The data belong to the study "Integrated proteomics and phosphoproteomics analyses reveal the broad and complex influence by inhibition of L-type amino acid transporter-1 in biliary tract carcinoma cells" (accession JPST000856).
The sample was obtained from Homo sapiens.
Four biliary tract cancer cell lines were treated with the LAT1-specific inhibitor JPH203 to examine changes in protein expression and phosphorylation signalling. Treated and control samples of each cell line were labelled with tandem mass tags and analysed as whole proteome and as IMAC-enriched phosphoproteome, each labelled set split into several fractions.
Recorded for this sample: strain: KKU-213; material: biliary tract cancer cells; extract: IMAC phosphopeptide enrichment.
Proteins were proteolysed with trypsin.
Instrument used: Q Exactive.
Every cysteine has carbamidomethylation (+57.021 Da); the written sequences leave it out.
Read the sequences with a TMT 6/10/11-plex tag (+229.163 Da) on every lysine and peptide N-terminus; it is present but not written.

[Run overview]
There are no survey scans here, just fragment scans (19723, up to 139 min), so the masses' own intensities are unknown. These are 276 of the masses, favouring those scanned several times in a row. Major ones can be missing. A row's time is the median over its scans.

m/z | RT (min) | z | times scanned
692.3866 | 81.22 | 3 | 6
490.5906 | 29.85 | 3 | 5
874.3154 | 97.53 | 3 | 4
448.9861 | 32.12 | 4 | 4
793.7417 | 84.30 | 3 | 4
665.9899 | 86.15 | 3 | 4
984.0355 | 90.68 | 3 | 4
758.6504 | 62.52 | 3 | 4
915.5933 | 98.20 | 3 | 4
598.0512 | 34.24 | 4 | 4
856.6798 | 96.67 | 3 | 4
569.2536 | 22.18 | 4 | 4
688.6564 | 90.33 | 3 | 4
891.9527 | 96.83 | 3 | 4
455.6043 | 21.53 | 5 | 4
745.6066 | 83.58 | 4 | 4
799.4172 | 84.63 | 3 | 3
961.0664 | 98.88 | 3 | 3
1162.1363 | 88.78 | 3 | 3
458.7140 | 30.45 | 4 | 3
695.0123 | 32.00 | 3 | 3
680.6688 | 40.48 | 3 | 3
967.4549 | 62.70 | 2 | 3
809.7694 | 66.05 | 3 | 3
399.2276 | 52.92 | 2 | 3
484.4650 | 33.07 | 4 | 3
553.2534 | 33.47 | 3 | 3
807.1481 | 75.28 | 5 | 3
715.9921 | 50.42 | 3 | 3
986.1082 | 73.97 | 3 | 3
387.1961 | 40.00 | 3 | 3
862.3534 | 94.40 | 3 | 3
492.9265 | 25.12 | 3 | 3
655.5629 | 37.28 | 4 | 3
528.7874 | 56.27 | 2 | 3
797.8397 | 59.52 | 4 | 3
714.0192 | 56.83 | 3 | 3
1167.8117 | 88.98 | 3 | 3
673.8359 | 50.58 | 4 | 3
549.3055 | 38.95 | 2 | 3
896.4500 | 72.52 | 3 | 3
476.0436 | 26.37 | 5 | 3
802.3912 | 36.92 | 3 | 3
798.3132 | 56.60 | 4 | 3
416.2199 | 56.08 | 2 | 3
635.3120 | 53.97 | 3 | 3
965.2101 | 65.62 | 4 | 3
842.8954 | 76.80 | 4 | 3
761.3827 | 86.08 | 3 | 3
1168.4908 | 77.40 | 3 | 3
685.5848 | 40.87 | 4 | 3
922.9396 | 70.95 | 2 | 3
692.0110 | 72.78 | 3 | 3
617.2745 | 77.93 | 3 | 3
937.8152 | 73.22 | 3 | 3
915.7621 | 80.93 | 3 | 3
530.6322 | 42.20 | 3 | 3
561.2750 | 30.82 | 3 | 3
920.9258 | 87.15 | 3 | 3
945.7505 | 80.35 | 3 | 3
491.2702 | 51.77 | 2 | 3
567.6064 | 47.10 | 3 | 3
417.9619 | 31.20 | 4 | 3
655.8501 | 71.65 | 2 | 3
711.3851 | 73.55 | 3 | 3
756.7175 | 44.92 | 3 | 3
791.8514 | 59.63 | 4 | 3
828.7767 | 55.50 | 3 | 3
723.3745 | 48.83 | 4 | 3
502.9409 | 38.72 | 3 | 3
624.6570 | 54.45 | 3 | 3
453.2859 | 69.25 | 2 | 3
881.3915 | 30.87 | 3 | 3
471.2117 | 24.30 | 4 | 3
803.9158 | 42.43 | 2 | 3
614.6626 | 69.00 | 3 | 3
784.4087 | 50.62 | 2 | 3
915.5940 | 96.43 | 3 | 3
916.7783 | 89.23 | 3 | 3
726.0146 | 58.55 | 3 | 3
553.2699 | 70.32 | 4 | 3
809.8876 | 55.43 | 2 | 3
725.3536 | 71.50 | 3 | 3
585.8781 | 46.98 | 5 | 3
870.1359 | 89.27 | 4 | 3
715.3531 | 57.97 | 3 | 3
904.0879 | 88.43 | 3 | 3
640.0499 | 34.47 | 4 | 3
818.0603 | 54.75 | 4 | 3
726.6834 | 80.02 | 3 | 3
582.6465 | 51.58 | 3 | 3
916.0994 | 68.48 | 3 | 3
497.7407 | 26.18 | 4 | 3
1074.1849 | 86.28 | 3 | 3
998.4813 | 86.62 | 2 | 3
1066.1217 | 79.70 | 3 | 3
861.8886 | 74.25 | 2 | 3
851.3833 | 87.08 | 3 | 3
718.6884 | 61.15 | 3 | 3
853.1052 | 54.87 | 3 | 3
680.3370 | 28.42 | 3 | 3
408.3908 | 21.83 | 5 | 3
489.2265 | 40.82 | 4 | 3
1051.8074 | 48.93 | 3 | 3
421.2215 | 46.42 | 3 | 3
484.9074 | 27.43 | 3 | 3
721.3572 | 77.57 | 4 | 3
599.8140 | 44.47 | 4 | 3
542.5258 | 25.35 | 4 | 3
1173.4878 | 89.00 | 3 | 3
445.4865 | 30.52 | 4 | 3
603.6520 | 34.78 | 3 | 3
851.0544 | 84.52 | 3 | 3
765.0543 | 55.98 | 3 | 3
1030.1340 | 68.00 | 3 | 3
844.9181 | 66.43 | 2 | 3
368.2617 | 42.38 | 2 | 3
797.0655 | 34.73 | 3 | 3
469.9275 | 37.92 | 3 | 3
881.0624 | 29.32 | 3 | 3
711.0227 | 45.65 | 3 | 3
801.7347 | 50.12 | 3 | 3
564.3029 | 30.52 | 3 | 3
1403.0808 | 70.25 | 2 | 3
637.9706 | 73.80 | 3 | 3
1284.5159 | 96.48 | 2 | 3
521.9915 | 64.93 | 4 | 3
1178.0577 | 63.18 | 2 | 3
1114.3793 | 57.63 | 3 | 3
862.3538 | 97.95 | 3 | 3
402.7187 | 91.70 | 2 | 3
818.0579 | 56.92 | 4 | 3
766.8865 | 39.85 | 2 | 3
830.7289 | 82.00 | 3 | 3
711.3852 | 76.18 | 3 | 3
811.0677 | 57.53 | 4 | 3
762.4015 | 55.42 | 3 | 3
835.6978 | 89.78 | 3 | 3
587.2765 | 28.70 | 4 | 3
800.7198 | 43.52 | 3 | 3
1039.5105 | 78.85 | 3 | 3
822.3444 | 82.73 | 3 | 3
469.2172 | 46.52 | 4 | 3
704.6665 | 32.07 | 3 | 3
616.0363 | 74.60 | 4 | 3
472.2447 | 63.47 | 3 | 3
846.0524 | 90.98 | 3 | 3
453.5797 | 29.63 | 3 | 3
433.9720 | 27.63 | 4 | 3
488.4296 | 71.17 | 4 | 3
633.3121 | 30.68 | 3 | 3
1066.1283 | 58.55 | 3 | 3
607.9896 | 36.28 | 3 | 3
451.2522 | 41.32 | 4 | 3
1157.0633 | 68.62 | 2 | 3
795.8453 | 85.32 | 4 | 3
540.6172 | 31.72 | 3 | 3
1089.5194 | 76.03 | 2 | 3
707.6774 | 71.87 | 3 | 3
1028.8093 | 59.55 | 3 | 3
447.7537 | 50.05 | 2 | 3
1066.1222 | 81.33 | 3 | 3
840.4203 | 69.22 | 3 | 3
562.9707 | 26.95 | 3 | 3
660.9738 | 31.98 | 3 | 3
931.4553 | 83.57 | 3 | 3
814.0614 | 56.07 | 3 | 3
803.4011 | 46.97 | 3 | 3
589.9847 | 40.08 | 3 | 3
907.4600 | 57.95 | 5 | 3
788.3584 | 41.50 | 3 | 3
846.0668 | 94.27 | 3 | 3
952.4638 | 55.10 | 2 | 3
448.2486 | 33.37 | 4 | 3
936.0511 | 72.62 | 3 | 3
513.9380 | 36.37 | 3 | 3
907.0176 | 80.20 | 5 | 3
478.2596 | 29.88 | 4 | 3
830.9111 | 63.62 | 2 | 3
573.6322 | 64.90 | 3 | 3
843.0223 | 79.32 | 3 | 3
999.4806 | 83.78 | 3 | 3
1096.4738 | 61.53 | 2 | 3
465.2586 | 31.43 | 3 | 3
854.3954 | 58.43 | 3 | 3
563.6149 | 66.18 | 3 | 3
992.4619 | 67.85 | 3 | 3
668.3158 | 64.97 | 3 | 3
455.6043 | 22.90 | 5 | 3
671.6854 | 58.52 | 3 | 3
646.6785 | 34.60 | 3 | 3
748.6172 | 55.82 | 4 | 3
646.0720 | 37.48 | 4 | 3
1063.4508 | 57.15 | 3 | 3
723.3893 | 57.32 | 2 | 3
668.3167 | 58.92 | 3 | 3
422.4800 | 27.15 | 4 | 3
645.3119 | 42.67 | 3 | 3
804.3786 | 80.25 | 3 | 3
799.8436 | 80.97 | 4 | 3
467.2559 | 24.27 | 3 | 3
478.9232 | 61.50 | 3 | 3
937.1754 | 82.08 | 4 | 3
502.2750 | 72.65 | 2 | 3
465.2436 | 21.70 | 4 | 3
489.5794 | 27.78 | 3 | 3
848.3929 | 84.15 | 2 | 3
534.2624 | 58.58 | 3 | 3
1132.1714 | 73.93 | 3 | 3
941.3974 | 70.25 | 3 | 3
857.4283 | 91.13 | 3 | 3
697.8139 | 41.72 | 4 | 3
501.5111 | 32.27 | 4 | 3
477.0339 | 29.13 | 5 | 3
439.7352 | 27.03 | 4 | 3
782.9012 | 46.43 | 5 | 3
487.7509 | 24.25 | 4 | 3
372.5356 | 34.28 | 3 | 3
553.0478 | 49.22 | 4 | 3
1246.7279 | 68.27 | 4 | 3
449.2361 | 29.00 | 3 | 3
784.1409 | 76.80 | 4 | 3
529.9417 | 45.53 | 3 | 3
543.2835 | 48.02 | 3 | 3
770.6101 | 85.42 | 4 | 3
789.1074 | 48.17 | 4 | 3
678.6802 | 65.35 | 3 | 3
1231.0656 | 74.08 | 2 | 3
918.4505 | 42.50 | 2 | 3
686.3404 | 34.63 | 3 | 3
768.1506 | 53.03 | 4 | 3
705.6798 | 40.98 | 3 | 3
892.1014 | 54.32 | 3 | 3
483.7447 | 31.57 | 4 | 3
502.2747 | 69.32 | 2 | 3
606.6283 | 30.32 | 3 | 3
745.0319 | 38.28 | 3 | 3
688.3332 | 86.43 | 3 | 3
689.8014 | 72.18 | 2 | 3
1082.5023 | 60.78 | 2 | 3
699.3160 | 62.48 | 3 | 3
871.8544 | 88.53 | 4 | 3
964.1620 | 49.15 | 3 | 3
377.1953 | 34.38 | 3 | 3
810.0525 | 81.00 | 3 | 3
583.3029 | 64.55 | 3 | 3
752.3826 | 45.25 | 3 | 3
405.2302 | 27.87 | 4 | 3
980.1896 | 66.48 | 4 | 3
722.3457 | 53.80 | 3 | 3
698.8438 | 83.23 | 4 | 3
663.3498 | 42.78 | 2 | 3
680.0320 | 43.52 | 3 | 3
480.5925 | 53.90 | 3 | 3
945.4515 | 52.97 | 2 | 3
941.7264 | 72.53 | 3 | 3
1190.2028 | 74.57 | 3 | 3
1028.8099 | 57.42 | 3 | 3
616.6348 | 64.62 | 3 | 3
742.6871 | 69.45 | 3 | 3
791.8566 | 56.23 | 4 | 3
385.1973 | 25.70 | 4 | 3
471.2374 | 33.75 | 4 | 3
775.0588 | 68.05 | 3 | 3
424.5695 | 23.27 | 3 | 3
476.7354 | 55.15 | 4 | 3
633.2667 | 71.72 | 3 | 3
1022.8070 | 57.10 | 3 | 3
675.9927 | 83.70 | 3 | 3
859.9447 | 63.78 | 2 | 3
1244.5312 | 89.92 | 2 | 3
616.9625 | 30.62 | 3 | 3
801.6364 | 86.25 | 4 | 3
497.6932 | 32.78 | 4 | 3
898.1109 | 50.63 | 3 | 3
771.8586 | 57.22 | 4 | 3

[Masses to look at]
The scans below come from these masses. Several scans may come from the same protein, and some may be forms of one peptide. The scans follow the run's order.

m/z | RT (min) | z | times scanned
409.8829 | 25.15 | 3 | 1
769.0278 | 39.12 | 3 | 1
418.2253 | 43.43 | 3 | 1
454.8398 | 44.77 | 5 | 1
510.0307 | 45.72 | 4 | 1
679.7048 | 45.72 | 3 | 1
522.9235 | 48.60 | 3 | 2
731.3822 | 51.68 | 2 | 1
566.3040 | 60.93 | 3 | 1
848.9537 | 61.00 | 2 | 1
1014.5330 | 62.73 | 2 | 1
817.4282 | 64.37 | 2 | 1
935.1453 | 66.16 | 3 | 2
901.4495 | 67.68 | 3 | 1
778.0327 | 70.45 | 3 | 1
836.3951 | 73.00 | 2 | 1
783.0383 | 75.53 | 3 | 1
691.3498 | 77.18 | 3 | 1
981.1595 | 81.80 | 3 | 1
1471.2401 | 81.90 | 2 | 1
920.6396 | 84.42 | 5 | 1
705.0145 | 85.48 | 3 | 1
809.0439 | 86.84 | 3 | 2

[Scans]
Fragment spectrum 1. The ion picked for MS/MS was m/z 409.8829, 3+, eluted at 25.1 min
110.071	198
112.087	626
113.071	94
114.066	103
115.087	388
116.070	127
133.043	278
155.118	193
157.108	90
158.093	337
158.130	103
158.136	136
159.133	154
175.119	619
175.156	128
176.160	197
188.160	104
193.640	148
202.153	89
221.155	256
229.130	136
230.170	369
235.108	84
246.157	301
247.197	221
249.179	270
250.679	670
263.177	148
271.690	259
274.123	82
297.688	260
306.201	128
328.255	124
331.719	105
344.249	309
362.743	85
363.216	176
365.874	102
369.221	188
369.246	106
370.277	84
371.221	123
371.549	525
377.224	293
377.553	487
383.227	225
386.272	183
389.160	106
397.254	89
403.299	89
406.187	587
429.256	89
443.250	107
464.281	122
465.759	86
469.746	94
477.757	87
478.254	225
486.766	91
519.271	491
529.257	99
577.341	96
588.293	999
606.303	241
Possible sequences:
  RRS[Phospho]LCAR: firm, 99%
Source protein: Engulfment and cell motility protein 3 (ELMO3, Q96BJ8)
Annotation: 112.087 imm. R-NH3, 133.043 imm. C(cam), 157.108 y1-H2O, 158.093 y1-NH3, 175.119 y1, 193.640 b1^2+, 229.130 y2-NH3, 230.170 tag ion, 246.157 y2, 263.177 b2-NH3^2+, 271.690 b2^2+, 306.201 b3-H3PO4^2+, 362.743 b4-H3PO4^2+, 377.224 p-H3PO4^3+, 386.272 b1, 389.160 y3-NH3, 406.187 y3, 519.271 y4, 588.293 y5-H3PO4

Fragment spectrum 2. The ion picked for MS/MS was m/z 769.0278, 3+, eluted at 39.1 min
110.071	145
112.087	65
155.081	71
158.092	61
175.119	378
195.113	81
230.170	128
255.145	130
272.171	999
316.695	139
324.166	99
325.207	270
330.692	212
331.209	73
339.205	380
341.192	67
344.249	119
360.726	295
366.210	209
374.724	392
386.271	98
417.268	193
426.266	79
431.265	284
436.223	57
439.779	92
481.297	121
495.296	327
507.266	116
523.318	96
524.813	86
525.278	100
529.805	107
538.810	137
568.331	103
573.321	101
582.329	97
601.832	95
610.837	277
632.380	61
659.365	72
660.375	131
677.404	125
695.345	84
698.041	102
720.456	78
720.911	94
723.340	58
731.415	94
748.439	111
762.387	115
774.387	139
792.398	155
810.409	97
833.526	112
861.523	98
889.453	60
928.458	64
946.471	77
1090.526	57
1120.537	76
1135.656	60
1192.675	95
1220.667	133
Possible sequences:
  RGPHALQSSGPPST[Phospho]PSS[Phospho]PR: fair, 65%
  RGPHALQSSGPPS[Phospho]TPSS[Phospho]PR: speculative, 25%
Same sequence; the site is what is uncertain.
Source protein: Transcription factor HIVEP2 (HIVEP2, P31629)
Annotation under the best match: 110.071 imm. H, 112.087 imm. R-NH3, 155.081 int. GP, 158.092 y1-NH3, 175.119 y1, 195.113 int. PP, 230.170 tag ion, 255.145 y2-NH3, 272.171 y2, 330.692 b4-NH3^2+, 339.205 b4^2+, 341.192 y3-H3PO4, 366.210 b5-NH3^2+, 374.724 b5^2+, 386.271 b1, 426.266 b2-NH3, 431.265 b6^2+, 495.296 b7^2+, 523.318 b3-NH3, 525.278 y5-H3PO4, 529.805 b8-H2O^2+, 538.810 b8^2+, 573.321 b9-H2O^2+, 582.329 b9^2+, 601.832 b10-H2O^2+, 610.837 b10^2+, 659.365 b11^2+, 660.375 b4-NH3, 677.404 b4, 731.415 b5-NH3, 748.439 b5, 833.526 a6, 861.523 b6, 1192.675 a10, 1220.667 b10

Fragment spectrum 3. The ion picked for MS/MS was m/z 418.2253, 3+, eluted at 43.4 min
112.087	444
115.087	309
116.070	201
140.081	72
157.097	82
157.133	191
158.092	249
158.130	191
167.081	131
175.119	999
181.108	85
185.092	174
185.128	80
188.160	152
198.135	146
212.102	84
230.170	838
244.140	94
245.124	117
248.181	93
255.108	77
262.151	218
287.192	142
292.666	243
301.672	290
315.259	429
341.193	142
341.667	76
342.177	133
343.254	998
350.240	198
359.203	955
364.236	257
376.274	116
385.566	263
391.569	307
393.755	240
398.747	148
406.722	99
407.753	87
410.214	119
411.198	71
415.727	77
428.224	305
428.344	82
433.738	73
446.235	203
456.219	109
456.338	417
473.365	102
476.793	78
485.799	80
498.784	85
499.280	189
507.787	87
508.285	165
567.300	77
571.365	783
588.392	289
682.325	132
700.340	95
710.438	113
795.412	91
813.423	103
Possible sequences:
  LLDRS[Phospho]PSR: firm, 99%
Source protein: Cyclin-dependent kinase-like 5 (CDKL5, O76039)
Annotation: 112.087 imm. R-NH3, 157.097 int. PS-CO, 158.092 y1-NH3, 167.081 int. PS-H2O, 175.119 y1, 185.092 int. PS, 230.170 tag ion, 244.140 y2-H2O, 245.124 y2-NH3, 262.151 y2, 292.666 y5-H3PO4^2+, 315.259 a1, 341.193 y3-H2O, 342.177 y3-NH3, 343.254 b1, 359.203 y3, 364.236 b4^2+, 385.566 p-H3PO4^3+, 398.747 b5-H3PO4^2+, 406.722 y7-H3PO4^2+, 428.224 y4-H3PO4, 428.344 a2, 456.338 b2, 571.365 b3, 710.438 b4-NH3

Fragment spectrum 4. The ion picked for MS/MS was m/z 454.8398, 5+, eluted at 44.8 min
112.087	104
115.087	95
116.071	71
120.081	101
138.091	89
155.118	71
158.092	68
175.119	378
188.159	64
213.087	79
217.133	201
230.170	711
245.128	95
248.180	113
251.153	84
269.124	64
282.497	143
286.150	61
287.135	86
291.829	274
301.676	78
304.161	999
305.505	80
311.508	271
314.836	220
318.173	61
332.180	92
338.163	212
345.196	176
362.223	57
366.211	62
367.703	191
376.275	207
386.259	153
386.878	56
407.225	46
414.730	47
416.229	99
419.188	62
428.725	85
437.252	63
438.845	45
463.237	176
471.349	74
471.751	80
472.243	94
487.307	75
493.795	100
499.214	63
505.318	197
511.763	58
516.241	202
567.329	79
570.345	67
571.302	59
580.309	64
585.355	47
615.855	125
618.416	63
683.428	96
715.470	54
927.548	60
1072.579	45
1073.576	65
Possible sequences:
  DRESRS[Phospho]PFLKPDER: good, 85%
  DRES[Phospho]RSPFLKPDER: speculative, 10%
Same sequence; the site is what is uncertain.
Source protein: Splicing factor, arginine/serine-rich 19 (SCAF1, Q9H7N4)
Annotation under the best match: 112.087 imm. R-NH3, 120.081 imm. F, 158.092 y1-NH3, 175.119 y1, 230.170 tag ion, 251.153 b2^2+, 286.150 y2-H2O, 287.135 y2-NH3, 291.829 b5^3+, 304.161 y2, 345.196 b1, 419.188 y3, 428.725 b5-NH3^2+, 437.252 y5^2+, 471.751 b6-H3PO4^2+, 493.795 y6^2+, 499.214 y4-NH3, 516.241 y4, 567.329 y7^2+, 570.345 int. KPD, 615.855 y8^2+, 618.416 int. FLK, 683.428 int. LKPD, 715.470 int. PFLK, 927.548 int. PFLKPD

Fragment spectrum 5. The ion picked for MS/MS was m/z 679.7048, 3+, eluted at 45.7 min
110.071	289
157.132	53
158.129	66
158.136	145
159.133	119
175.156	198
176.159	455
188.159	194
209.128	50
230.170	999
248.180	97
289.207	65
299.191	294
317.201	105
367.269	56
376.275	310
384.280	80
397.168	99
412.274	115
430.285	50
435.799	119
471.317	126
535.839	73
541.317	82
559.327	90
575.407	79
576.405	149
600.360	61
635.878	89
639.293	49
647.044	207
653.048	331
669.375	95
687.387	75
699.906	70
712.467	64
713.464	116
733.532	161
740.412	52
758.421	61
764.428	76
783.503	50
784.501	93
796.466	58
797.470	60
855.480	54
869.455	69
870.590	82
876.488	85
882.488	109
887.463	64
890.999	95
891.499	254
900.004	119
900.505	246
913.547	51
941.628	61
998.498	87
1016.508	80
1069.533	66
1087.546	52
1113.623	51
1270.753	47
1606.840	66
Possible sequences:
  S[Phospho]IEQAEEAHKK: firm, 99%
Source protein: Transcription factor HIVEP2 (HIVEP2, P31629)
Annotation: 110.071 imm. H, 230.170 tag ion, 367.269 y2^2+, 376.275 y1, 397.168 b1, 412.274 b2-H3PO4, 435.799 y3^2+, 471.317 y4^2+, 535.839 y5^2+, 541.317 b3-H3PO4, 600.360 y6^2+, 635.878 y7^2+, 639.293 b3, 647.044 p-H3PO4^3+, 669.375 b4-H3PO4, 699.906 y8^2+, 733.532 y2, 740.412 b5-H3PO4, 764.428 y9^2+, 869.455 b6-H3PO4, 870.590 y3, 941.628 y4, 998.498 b7-H3PO4, 1069.533 b8-H3PO4, 1270.753 y7

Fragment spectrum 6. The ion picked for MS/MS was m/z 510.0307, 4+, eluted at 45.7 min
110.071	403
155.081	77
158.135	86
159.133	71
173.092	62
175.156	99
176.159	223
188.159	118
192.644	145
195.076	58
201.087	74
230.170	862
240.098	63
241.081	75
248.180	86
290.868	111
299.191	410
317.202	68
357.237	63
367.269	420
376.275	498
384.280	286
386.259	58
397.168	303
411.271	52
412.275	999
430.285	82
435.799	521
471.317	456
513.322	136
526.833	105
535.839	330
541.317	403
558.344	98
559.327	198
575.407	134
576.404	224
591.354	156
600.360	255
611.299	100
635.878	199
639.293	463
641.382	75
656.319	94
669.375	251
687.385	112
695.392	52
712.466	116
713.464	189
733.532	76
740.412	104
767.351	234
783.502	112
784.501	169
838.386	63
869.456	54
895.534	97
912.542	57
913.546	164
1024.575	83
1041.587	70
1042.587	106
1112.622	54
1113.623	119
Same neutral mass as scan 5, at another charge and at about the same time. Recurring here: scan 5's y1, y2, y2^2+, y3^2+, y4^2+, y5^2+, y6^2+ and y7^2+.
Possible sequences:
  S[Phospho]IEQAEEAHKK: firm, 99%
Source protein: Transcription factor HIVEP2 (HIVEP2, P31629)
Annotation: 110.071 imm. H, 173.092 int. AE-CO, 201.087 int. AE, 230.170 tag ion, 290.868 y3^3+, 367.269 y2^2+, 376.275 y1, 397.168 b1, 412.275 b2-H3PO4, 435.799 y3^2+, 471.317 y4^2+, 526.833 y5-H2O^2+, 535.839 y5^2+, 541.317 b3-H3PO4, 591.354 y6-H2O^2+, 600.360 y6^2+, 611.299 a3, 635.878 y7^2+, 639.293 b3, 669.375 b4-H3PO4, 733.532 y2, 740.412 b5-H3PO4, 767.351 b4, 838.386 b5, 869.456 b6-H3PO4

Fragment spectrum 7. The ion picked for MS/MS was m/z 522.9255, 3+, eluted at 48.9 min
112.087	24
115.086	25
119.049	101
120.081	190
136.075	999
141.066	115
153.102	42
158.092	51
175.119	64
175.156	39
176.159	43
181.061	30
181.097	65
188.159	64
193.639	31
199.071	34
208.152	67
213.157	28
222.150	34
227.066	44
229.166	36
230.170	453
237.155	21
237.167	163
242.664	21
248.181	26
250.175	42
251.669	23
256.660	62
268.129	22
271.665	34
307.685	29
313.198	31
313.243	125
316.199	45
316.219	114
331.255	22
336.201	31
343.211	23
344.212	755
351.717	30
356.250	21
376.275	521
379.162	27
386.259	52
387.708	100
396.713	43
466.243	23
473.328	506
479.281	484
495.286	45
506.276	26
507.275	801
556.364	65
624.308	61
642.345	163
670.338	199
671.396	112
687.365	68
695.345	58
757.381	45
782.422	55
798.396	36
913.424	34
Possible sequences:
  NYYQDT[Phospho]PK: firm, 99%
Source protein: Nucleolar protein 16 (NOP16, Q9Y3C1)
Annotation: 136.075 imm. Y, 230.170 tag ion, 237.167 y2^2+, 316.219 a1, 336.201 y4-H3PO4^2+, 344.212 b1, 376.275 y1, 473.328 y2, 479.281 a2, 507.275 b2, 556.364 y3-H3PO4, 642.345 a3, 670.338 b3, 671.396 y4-H3PO4, 798.396 b4, 913.424 b5

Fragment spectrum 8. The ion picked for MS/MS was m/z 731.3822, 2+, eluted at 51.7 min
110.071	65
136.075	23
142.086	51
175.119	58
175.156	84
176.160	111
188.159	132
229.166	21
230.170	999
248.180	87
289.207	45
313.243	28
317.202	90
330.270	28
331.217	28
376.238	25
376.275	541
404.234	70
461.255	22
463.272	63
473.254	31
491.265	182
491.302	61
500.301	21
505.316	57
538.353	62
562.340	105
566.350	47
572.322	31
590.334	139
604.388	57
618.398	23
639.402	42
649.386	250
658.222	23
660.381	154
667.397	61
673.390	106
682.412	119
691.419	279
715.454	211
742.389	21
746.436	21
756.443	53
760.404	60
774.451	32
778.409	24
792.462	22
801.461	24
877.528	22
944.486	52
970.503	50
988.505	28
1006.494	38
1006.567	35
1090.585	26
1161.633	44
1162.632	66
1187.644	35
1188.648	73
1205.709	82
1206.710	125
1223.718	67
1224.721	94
Possible sequences:
  SSSVT[Phospho]SIDK: good, 90%
  SSSVTS[Phospho]IDK: speculative, 5%
Same sequence; the site is what is uncertain.
Source protein: Syntaxin-binding protein 5 (STXBP5, Q5T5C0)
Annotation under the best match: 230.170 tag ion, 289.207 a1, 317.202 b1, 376.238 a2, 376.275 y1, 404.234 b2, 463.272 a3, 473.254 b3-H2O, 491.265 b3, 491.302 y2, 562.340 a4, 572.322 b4-H2O, 590.334 b4, 604.388 y3, 691.419 y4, 760.404 b6-H3PO4, 774.451 y5-H3PO4, 988.505 b8-H3PO4

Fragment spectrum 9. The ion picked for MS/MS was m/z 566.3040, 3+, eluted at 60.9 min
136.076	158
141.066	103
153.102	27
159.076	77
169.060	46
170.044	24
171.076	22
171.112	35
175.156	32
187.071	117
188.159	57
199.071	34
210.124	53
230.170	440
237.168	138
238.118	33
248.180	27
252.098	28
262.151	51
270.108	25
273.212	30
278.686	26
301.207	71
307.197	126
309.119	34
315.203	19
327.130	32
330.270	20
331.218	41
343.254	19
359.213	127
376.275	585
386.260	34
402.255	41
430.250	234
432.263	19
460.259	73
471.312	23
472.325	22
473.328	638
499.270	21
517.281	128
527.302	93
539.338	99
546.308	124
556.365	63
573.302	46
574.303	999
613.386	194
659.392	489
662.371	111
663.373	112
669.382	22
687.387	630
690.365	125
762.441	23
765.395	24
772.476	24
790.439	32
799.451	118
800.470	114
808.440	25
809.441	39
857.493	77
Possible sequences:
  ETGGILGEGT[Phospho]PK: firm, 99%
Source protein: Chloride channel CLIC-like protein 1 (CLCC1, Q96S66)
Annotation: 141.066 int. TG-H2O, 159.076 int. TG, 169.060 int. GE-H2O, 171.112 int. GI, 187.071 int. GE, 230.170 tag ion, 237.168 y2^2+, 278.686 y3-H3PO4^2+, 307.197 y4-H3PO4^2+, 331.218 a1, 359.213 b1, 376.275 y1, 432.263 a2, 460.259 b2, 473.328 y2, 499.270 b3-H2O, 517.281 b3, 546.308 a4, 556.365 y3-H3PO4, 574.303 b4, 613.386 y4-H3PO4, 659.392 a5, 669.382 b5-H2O, 687.387 b5, 772.476 a6, 799.451 y6-H3PO4, 800.470 b6, 857.493 b7

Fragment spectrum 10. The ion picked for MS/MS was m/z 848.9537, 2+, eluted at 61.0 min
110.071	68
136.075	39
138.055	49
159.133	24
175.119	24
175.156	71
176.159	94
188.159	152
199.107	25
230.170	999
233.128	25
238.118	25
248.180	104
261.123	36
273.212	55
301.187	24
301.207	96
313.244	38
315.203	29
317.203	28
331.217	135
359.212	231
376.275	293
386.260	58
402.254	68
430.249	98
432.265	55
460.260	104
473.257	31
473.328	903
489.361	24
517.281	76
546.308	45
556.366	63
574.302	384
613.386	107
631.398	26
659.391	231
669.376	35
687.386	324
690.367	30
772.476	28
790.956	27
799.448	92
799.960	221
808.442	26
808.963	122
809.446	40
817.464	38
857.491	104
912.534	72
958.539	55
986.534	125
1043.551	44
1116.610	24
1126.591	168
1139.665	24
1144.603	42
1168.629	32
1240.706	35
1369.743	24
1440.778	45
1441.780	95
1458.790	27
Same neutral mass as scan 9, in a different charge state and at about the same time. Shared peaks include that scan's b1, b2, b3, b4, b5, b7, y1 and y2.
Possible sequences:
  ETGGILGEGT[Phospho]PK: firm, 99%
Source protein: Chloride channel CLIC-like protein 1 (CLCC1, Q96S66)
Annotation: 230.170 tag ion, 331.217 a1, 359.212 b1, 376.275 y1, 432.265 a2, 460.260 b2, 473.328 y2, 517.281 b3, 546.308 a4, 556.366 y3-H3PO4, 574.302 b4, 613.386 y4-H3PO4, 659.391 a5, 669.376 b5-H2O, 687.386 b5, 799.448 y6-H3PO4, 799.960 p-H3PO4^2+, 857.491 b7, 912.534 y7-H3PO4, 958.539 a8, 986.534 b8, 1043.551 b9, 1126.591 b10-H3PO4, 1139.665 y10-H3PO4, 1240.706 y11-H3PO4

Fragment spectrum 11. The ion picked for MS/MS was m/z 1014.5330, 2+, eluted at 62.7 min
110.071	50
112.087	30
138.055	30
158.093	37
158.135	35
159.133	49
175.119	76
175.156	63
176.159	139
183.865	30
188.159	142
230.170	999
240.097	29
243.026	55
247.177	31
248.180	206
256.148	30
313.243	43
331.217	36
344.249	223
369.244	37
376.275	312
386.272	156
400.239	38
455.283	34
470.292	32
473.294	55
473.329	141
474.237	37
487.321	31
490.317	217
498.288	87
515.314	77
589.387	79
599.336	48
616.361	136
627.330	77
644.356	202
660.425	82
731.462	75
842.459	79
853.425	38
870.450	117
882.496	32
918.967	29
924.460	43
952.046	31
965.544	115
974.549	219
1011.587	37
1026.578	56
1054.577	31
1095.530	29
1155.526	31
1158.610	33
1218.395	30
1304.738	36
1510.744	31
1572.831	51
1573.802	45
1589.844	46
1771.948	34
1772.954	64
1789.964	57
Possible sequences:
  REEPEALY[Phospho]AAVNK: firm, 99%
Source protein: Intersectin-2 (ITSN2, Q9NZM3)
Annotation: 112.087 imm. R-NH3, 230.170 tag ion, 376.275 y1, 386.272 b1, 473.294 y2-NH3, 487.321 a2, 490.317 y2, 498.288 b2-NH3, 515.314 b2, 589.387 y3, 616.361 a3, 627.330 b3-NH3, 644.356 b3, 660.425 y4, 731.462 y5, 842.459 a5, 853.425 b5-NH3, 870.450 b5, 924.460 b6-NH3, 965.544 p-H3PO4^2+, 1026.578 a7, 1054.577 b7, 1158.610 y8

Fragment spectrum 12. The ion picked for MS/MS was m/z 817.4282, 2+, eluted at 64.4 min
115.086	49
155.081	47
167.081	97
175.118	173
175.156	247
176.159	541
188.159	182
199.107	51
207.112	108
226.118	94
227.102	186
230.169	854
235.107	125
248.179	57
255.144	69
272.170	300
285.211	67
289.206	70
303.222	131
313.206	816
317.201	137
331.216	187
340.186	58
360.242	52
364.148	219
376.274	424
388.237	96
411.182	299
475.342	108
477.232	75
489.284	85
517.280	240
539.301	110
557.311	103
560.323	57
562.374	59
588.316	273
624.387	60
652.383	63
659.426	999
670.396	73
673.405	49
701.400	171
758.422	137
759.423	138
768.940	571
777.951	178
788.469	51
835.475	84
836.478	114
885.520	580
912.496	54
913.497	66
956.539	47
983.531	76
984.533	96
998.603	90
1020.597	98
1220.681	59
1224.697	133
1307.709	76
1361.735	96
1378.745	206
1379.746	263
Possible sequences:
  SAEALGPGALVS[Phospho]PR: firm, 99%
Source protein: Rho GTPase-activating protein 23 (ARHGAP23, Q9P227)
Annotation: 175.118 y1, 230.169 tag ion, 255.144 y2-NH3, 272.170 y2, 289.206 a1, 317.201 b1, 360.242 a2, 388.237 b2, 489.284 a3, 517.280 b3, 560.323 a4, 588.316 b4, 673.405 a5, 701.400 b5, 758.422 b6, 835.475 y9-H3PO4, 912.496 b8, 983.531 b9

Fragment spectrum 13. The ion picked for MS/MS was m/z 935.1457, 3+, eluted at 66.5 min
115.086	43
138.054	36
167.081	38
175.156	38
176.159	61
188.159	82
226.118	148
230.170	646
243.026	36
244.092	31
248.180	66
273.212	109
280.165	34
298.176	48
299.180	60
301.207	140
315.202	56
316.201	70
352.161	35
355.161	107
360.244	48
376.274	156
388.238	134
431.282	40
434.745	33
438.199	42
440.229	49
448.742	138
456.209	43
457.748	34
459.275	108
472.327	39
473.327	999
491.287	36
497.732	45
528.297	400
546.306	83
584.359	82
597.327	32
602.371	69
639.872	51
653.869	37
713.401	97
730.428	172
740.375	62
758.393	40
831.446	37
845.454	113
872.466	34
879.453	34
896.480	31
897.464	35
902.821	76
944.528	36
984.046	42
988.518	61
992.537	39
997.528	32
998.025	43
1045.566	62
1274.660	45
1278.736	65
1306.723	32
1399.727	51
Possible sequences:
  ASAS[Phospho]PDRIPSLPQETVDQEPK: good, 90%
  ASASPDRIPS[Phospho]LPQETVDQEPK: speculative, 10%
Same sequence; the site is what is uncertain.
Source protein: Polycomb group protein ASXL1 (ASXL1, Q8IXJ9)
Annotation under the best match: 226.118 int. PQ, 230.170 tag ion, 244.092 int. DQ, 273.212 a1, 280.165 int. IPS-H2O, 298.176 int. IPS, 301.207 b1, 355.161 int. PQE, 360.244 a2, 376.274 y1, 388.238 b2, 431.282 a3, 448.742 b7-H3PO4^2+, 456.209 int. PQET, 459.275 b3, 473.327 y2, 497.732 b7^2+, 528.297 b4-H3PO4, 584.359 y3-H2O, 597.327 b10-H3PO4^2+, 602.371 y3, 653.869 b11-H3PO4^2+, 713.401 y4-NH3, 730.428 y4, 740.375 b6-H3PO4, 845.454 y5, 896.480 b7-H3PO4, 944.528 y6, 988.518 b17-H3PO4^2+, 1045.566 y7, 1306.723 b11-H3PO4, 1399.727 y10

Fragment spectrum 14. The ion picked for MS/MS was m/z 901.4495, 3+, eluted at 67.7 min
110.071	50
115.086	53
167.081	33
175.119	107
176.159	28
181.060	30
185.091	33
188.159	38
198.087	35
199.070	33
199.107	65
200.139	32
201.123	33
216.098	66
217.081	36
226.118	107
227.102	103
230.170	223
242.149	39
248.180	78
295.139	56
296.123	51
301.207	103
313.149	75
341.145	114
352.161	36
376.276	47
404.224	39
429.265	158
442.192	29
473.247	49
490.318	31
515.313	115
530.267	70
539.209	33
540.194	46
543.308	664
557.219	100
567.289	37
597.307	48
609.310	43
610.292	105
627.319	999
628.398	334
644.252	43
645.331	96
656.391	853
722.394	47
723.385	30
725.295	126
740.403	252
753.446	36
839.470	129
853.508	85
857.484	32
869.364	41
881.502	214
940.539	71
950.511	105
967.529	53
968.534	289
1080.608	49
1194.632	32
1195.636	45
Possible sequences:
  AQNLPQSPENTDLQVIPGS[Phospho]QTR: good, 90%
  AQNLPQSPENTDLQVIPGSQT[Phospho]R: speculative, 5%
Same sequence; the site is what is uncertain.
Source protein: Metal transporter CNNM3 (CNNM3, Q8NE01)
Annotation under the best match: 167.081 int. SP-H2O, 175.119 y1, 185.091 int. SP, 198.087 int. QS-H2O, 199.070 int. TD-H2O, 199.107 int. PE-CO, 216.098 int. QS, 217.081 int. TD, 226.118 int. PQ, 227.102 int. PE, 230.170 tag ion, 242.149 int. LQ, 295.139 int. PQS-H2O, 301.207 b1, 313.149 int. PQS, 341.145 int. PEN, 404.224 y3, 429.265 b2, 442.192 int. QSPE, 473.247 y4-H3PO4, 515.313 a3, 530.267 y5-H3PO4, 543.308 b3, 557.219 int. PENTD, 627.319 y6-H3PO4, 628.398 a4, 656.391 b4, 725.295 y6, 740.403 y7-H3PO4, 753.446 b5, 839.470 y8-H3PO4, 853.508 a6, 881.502 b6, 940.539 a7, 967.529 y9-H3PO4, 968.534 b7, 1080.608 y10-H3PO4, 1194.632 b9, 1195.636 y11-H3PO4

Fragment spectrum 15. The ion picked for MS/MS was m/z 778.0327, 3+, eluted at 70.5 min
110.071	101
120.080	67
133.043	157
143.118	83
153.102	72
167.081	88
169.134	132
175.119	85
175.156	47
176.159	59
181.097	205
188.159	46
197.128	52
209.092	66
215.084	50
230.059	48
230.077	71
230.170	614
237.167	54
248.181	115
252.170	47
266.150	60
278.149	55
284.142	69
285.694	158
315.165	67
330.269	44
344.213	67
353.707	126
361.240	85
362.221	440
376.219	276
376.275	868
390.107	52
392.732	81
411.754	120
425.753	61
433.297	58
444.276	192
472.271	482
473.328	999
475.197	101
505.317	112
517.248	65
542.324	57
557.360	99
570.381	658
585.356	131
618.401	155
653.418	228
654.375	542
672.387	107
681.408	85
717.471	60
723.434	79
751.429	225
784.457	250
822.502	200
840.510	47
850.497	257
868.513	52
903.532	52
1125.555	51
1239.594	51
Possible sequences:
  GGQLS[Phospho]PVCN[Deamidated]GGIMT[Phospho]PPK: good, 90%
Source protein: G1/S-specific cyclin-E2 (CCNE2, O96020)
Annotation: 133.043 imm. C(cam), 169.134 int. PV-CO, 197.128 int. PV, 230.077 int. N[Deamidated]GG, 230.170 tag ion, 237.167 y2^2+, 285.694 y3^2+, 344.213 b2, 376.275 y1, 390.107 int. CN[Deamidated]GG, 392.732 y5-H3PO4^2+, 444.276 a3, 472.271 b3, 473.328 y2, 557.360 a4, 570.381 y3, 585.356 b4, 653.418 y4-H3PO4, 654.375 b5-H3PO4, 751.429 b6-H3PO4, 784.457 y5-H3PO4, 850.497 b7-H3PO4, 1125.555 b9-H3PO4, 1239.594 b11-H3PO4

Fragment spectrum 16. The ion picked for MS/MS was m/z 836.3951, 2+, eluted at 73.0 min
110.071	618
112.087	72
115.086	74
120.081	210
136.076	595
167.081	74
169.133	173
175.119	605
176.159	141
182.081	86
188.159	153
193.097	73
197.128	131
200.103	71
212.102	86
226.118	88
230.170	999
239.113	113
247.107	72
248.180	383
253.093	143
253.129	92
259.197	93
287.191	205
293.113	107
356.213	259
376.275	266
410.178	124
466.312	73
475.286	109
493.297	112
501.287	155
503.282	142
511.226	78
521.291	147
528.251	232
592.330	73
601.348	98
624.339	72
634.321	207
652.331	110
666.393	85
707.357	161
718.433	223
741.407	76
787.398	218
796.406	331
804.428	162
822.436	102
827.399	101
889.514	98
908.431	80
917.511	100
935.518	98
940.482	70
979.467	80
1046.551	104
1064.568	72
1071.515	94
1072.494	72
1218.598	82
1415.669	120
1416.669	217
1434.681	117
Possible sequences:
  GS[Phospho]FMLGLETHDR: firm, 99%
Source protein: COP9 signalosome complex subunit 5 (COPS5, Q92905)
Annotation: 110.071 imm. H, 112.087 imm. R-NH3, 120.081 imm. F, 175.119 y1, 230.170 tag ion, 259.197 a1, 287.191 b1, 356.213 b2-H3PO4, 410.178 y3-NH3, 503.282 b3-H3PO4, 511.226 y4-NH3, 528.251 y4, 634.321 b4-H3PO4, 787.398 p-H3PO4^2+, 804.428 b6-H3PO4, 827.399 y7, 917.511 b7-H3PO4, 940.482 y8, 1046.551 b8-H3PO4, 1071.515 y9, 1218.598 y10

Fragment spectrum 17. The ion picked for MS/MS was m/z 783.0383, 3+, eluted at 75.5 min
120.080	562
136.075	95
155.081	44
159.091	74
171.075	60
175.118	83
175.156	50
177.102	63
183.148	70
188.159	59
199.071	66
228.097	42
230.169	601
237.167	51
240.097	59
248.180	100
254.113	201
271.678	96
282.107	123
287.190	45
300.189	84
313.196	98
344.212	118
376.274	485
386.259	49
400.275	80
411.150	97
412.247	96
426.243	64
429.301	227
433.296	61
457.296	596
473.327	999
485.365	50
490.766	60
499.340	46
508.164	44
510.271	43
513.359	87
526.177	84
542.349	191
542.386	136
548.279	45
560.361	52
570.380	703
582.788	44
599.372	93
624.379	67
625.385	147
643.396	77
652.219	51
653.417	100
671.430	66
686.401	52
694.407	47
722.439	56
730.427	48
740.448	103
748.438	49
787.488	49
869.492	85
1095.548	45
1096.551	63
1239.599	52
Relative to scan 15, this peptide measures about 15.02 Da heavier. The peaks in common include scan 15's b2, y1, y2, y2^2+ and y3.
Possible sequences:
  GGQLS[Phospho]PVCNGGIM[Oxidation]T[Phospho]PPK: good, 85%
Source protein: G1/S-specific cyclin-E2 (CCNE2, O96020)
Annotation: 230.169 tag ion, 237.167 y2^2+, 287.190 b1, 344.212 b2, 376.274 y1, 473.327 y2, 570.380 y3, 653.417 y4-H3PO4, 1239.599 y9

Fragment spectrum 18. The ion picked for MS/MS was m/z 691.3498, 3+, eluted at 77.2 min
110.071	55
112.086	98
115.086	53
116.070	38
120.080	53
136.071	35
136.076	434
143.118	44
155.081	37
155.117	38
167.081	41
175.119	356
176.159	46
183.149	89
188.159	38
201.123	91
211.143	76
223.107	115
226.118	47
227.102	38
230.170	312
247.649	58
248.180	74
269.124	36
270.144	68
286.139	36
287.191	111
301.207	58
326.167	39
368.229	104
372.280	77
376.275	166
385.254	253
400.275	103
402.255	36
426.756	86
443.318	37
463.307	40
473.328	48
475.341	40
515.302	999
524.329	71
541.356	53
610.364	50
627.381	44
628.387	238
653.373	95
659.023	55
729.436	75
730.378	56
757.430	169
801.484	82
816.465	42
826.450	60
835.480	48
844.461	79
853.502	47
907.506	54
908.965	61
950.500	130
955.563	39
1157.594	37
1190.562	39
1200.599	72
Possible sequences:
  GLDIESYDS[Phospho]LERPLR: good, 95%
Source protein: Inactive tyrosine-protein kinase PEAK1 (PEAK1, Q9H792)
Annotation: 112.086 imm. R-NH3, 136.076 imm. Y, 175.119 y1, 183.149 int. PL-CO, 211.143 int. PL, 230.170 tag ion, 287.191 b1, 368.229 y3-NH3, 372.280 a2, 385.254 y3, 400.275 b2, 426.756 y7-H3PO4^2+, 515.302 b3, 524.329 y4-NH3, 541.356 y4, 628.387 b4, 653.373 y5-NH3, 729.436 a5, 730.378 y12-H3PO4^2+, 757.430 b5, 816.465 a6, 826.450 b6-H2O, 844.461 b6

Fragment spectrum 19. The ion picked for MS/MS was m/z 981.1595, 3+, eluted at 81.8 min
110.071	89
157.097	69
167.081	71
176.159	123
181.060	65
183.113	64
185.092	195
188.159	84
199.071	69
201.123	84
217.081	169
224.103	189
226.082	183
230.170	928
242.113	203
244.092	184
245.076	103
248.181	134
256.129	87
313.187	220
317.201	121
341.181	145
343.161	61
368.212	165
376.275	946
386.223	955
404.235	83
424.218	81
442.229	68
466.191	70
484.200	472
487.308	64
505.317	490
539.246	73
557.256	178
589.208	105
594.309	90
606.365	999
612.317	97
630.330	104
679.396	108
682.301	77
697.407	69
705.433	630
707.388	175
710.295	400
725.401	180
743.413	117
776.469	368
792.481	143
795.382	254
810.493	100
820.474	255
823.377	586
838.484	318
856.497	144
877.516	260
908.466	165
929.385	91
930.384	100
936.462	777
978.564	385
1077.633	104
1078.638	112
Possible sequences:
  SS[Phospho]PELLPSGVTDENEVTTAVTEK: firm, 98%
Source protein: Epidermal growth factor receptor substrate 15 (EPS15, P42566)
Annotation: 157.097 int. GV, 167.081 int. PS-H2O, 183.113 int. VT-H2O, 185.092 int. PS, 199.071 int. TD-H2O, 201.123 int. VT, 217.081 int. TD, 224.103 int. PSG-H2O, 226.082 int. EN-H2O, 230.170 tag ion, 242.113 int. PSG, 244.092 int. EN, 245.076 int. DE, 317.201 b1, 341.181 int. PSGV, 343.161 int. NEV, 376.275 y1, 386.223 b2-H3PO4, 442.229 int. PSGVT, 466.191 b2-H2O, 484.200 b2, 487.308 y2-H2O, 505.317 y2, 557.256 int. PSGVTD, 606.365 y3, 612.317 b4-H3PO4, 682.301 a4, 705.433 y4, 710.295 b4, 725.401 b5-H3PO4, 776.469 y5, 795.382 a5, 823.377 b5, 838.484 b6-H3PO4, 877.516 y6, 908.466 a6, 936.462 b6, 978.564 y7, 1077.633 y8, 1078.638 y8 iso1

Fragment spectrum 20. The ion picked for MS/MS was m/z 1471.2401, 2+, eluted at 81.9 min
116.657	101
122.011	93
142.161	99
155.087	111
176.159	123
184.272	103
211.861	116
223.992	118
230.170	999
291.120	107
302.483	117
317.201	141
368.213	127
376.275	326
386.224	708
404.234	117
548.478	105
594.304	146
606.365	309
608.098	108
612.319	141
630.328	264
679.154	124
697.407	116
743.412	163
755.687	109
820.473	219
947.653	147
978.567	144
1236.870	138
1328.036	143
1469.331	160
Possible sequences:
  SSPELLPS[Phospho]GVTDENEVTTAVTEK: tentative, 50%
  SSPELLPSGVT[Phospho]DENEVTTAVTEK: speculative, 35%
Same sequence; the site is what is uncertain.
Source protein: Epidermal growth factor receptor substrate 15 (EPS15, P42566)
Annotation under the best match: 230.170 tag ion, 317.201 b1, 376.275 y1, 386.224 b2-H2O, 404.234 b2, 606.365 y3, 612.319 b4-H2O, 630.328 b4, 743.412 b5, 978.567 y7

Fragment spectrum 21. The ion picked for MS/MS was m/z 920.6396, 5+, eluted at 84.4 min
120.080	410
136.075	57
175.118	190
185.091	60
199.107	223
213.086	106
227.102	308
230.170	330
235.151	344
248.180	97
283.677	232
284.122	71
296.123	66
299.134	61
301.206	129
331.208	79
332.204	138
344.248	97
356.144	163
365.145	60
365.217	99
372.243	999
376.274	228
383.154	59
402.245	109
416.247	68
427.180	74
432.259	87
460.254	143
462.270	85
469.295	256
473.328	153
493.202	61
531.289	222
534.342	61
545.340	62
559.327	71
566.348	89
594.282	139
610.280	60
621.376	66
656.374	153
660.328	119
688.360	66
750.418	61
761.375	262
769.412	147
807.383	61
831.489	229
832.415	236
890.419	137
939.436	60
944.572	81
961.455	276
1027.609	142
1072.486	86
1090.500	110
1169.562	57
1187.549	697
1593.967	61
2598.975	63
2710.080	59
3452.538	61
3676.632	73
Possible sequences:
  AAPPPPALT[Phospho]PDSQTVDSSCKT[Phospho]PEVSFLPEEATEEAGVR: speculative, 20%
  AAPPPPALT[Phospho]PDSQTVDSSCKTPEVS[Phospho]FLPEEATEEAGVR: speculative, 10%
  AAPPPPALT[Phospho]PDS[Phospho]QTVDSSCKTPEVSFLPEEATEEAGVR: speculative, 10%
  AAPPPPALT[Phospho]PDSQTVDS[Phospho]SCKTPEVSFLPEEATEEAGVR: speculative, 5%
Same sequence; the site is what is uncertain.
Source protein: Splicing factor, arginine/serine-rich 19 (SCAF1, Q9H7N4), if the peptide is right
Annotation under the best match: 120.080 imm. F, 175.118 y1, 185.091 int. PD-CO, 199.107 int. PE-CO, 213.086 int. PD, 227.102 int. PE, 230.170 tag ion, 301.206 b1, 331.208 y3, 344.248 a2, 356.144 int. PEE, 372.243 b2, 402.245 y4, 427.180 int. PEEA, 460.254 int. PPPPA, 469.295 b3, 531.289 y5, 566.348 b4, 594.282 y11^2+, 660.328 y6, 761.375 y7, 831.489 b7, 832.415 y8, 944.572 b8, 961.455 y9, 1027.609 b9-H3PO4, 1072.486 y10-H2O, 1090.500 y10, 1187.549 y11

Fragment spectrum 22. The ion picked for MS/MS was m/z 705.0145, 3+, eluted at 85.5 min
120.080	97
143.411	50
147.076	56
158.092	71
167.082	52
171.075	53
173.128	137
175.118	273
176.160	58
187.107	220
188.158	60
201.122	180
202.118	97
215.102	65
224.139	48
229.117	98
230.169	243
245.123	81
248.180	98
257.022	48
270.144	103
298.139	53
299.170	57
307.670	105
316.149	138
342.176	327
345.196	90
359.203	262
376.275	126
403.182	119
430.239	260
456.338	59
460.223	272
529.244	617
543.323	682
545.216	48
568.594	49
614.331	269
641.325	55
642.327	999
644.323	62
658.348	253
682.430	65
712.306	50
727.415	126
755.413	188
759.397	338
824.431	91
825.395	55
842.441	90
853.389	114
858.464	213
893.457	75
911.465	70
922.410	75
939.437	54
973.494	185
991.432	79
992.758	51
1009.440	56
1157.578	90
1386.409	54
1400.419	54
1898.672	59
Possible sequences:
  DDS[Phospho]IISSLDVTDIAPSR: firm, 99%
Source protein: DNA repair protein XRCC4 (XRCC4, Q13426)
Annotation: 158.092 y1-NH3, 173.128 int. IS-CO, 175.118 y1, 187.107 int. DV-CO, 201.122 int. IS, 215.102 int. DV, 229.117 int. LD, 230.169 tag ion, 245.123 y2-NH3, 298.139 int. SLD-H2O, 316.149 int. SLD, 342.176 y3-NH3, 345.196 b1, 359.203 y3, 403.182 int. SSLD, 430.239 y4, 460.223 b2, 529.244 b3-H3PO4, 543.323 y5, 641.325 y6-NH3, 642.327 b4-H3PO4, 658.348 y6, 755.413 b5-H3PO4, 759.397 y7, 825.395 a5, 842.441 b6-H3PO4, 853.389 b5, 858.464 y8, 922.410 b6-H2O, 973.494 y9, 1009.440 b7-H2O, 1157.578 b9-H3PO4

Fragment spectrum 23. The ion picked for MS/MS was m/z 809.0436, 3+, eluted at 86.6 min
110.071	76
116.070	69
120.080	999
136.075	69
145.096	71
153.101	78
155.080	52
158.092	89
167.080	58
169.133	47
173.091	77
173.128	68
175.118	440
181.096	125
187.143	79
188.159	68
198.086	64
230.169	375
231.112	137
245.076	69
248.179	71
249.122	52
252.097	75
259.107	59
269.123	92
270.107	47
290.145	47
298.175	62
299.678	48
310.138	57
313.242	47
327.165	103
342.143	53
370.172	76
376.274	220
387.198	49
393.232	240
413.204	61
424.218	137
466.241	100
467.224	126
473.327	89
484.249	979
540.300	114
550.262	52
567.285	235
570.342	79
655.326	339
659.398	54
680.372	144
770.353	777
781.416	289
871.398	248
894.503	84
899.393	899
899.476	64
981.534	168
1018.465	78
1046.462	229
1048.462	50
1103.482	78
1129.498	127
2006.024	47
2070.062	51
Possible sequences:
  YFDDEFTAQSITIT[Phospho]PPDR: firm, 99%
Source protein: RAC-beta serine/threonine-protein kinase (AKT2, P31751)
Annotation: 120.080 imm. F, 136.075 imm. Y, 145.096 int. TA-CO, 155.080 int. TA-H2O, 158.092 y1-NH3, 173.091 int. TA, 175.118 y1, 230.169 tag ion, 231.112 int. FT-H2O, 245.076 int. DE, 249.122 int. FT, 290.145 y2, 310.138 int. PPD, 370.172 y3-NH3, 387.198 y3, 393.232 b1, 466.241 y4-H2O, 467.224 y4-NH3, 484.249 y4, 540.300 b2, 567.285 y5-H3PO4, 655.326 b3, 680.372 y6-H3PO4, 770.353 b4, 781.416 y7-H3PO4, 871.398 a5, 894.503 y8-H3PO4, 899.393 b5, 981.534 y9-H3PO4, 1018.465 a6, 1046.462 b6, 1129.498 b7-H2O

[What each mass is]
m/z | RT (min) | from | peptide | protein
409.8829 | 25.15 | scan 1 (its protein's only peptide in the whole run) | RRS[Phospho]LCAR | ELMO3 (rests on one peptide)
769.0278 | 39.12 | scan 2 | RGPHALQSSGPPST[Phospho]PSS[Phospho]PR (site uncertain) | HIVEP2
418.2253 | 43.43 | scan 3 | LLDRS[Phospho]PSR | CDKL5
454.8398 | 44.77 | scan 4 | DRESRS[Phospho]PFLKPDER (site uncertain) | SCAF1
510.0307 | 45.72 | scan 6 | S[Phospho]IEQAEEAHKK | HIVEP2
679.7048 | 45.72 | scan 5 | S[Phospho]IEQAEEAHKK | HIVEP2
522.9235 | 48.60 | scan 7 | NYYQDT[Phospho]PK | NOP16
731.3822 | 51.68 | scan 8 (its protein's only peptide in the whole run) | SSSVT[Phospho]SIDK (site uncertain) | STXBP5 (rests on one peptide)
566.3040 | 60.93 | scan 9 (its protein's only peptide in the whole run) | ETGGILGEGT[Phospho]PK | CLCC1 (rests on one peptide)
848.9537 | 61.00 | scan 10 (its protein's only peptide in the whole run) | ETGGILGEGT[Phospho]PK | CLCC1 (rests on one peptide)
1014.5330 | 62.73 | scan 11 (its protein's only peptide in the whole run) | REEPEALY[Phospho]AAVNK | ITSN2 (rests on one peptide)
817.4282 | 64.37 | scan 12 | SAEALGPGALVS[Phospho]PR | ARHGAP23
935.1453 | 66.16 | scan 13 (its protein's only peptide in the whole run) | ASAS[Phospho]PDRIPSLPQETVDQEPK (site uncertain) | ASXL1 (rests on one peptide)
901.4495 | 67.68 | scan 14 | AQNLPQSPENTDLQVIPGS[Phospho]QTR (site uncertain) | CNNM3
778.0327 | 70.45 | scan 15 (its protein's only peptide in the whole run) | GGQLS[Phospho]PVCN[Deamidated]GGIMT[Phospho]PPK | CCNE2 (rests on one peptide)
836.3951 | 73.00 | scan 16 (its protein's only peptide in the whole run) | GS[Phospho]FMLGLETHDR | COPS5 (rests on one peptide)
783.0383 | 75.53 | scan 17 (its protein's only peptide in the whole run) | GGQLS[Phospho]PVCNGGIM[Oxidation]T[Phospho]PPK | CCNE2 (rests on one peptide)
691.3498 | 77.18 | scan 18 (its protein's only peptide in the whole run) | GLDIESYDS[Phospho]LERPLR | PEAK1 (rests on one peptide)
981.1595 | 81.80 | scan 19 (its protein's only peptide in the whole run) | SS[Phospho]PELLPSGVTDENEVTTAVTEK | EPS15 (rests on one peptide)
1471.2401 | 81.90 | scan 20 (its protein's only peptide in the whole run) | SSPELLPS[Phospho]GVTDENEVTTAVTEK (site uncertain) | EPS15 (rests on one peptide)
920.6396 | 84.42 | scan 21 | AAPPPPALT[Phospho]PDSQTVDSSCKT[Phospho]PEVSFLPEEATEEAGVR (only a guess) | SCAF1, if the peptide is right
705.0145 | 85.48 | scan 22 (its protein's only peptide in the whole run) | DDS[Phospho]IISSLDVTDIAPSR | XRCC4 (rests on one peptide)
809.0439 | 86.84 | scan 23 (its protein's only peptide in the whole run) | YFDDEFTAQSITIT[Phospho]PPDR | AKT2 (rests on one peptide)

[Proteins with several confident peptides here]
- Scans 2, 5 and 6: 2 peptides of Transcription factor HIVEP2 (HIVEP2, P31629). These scans cover residues 169-179 and 2285-2303 of its 2446 residues.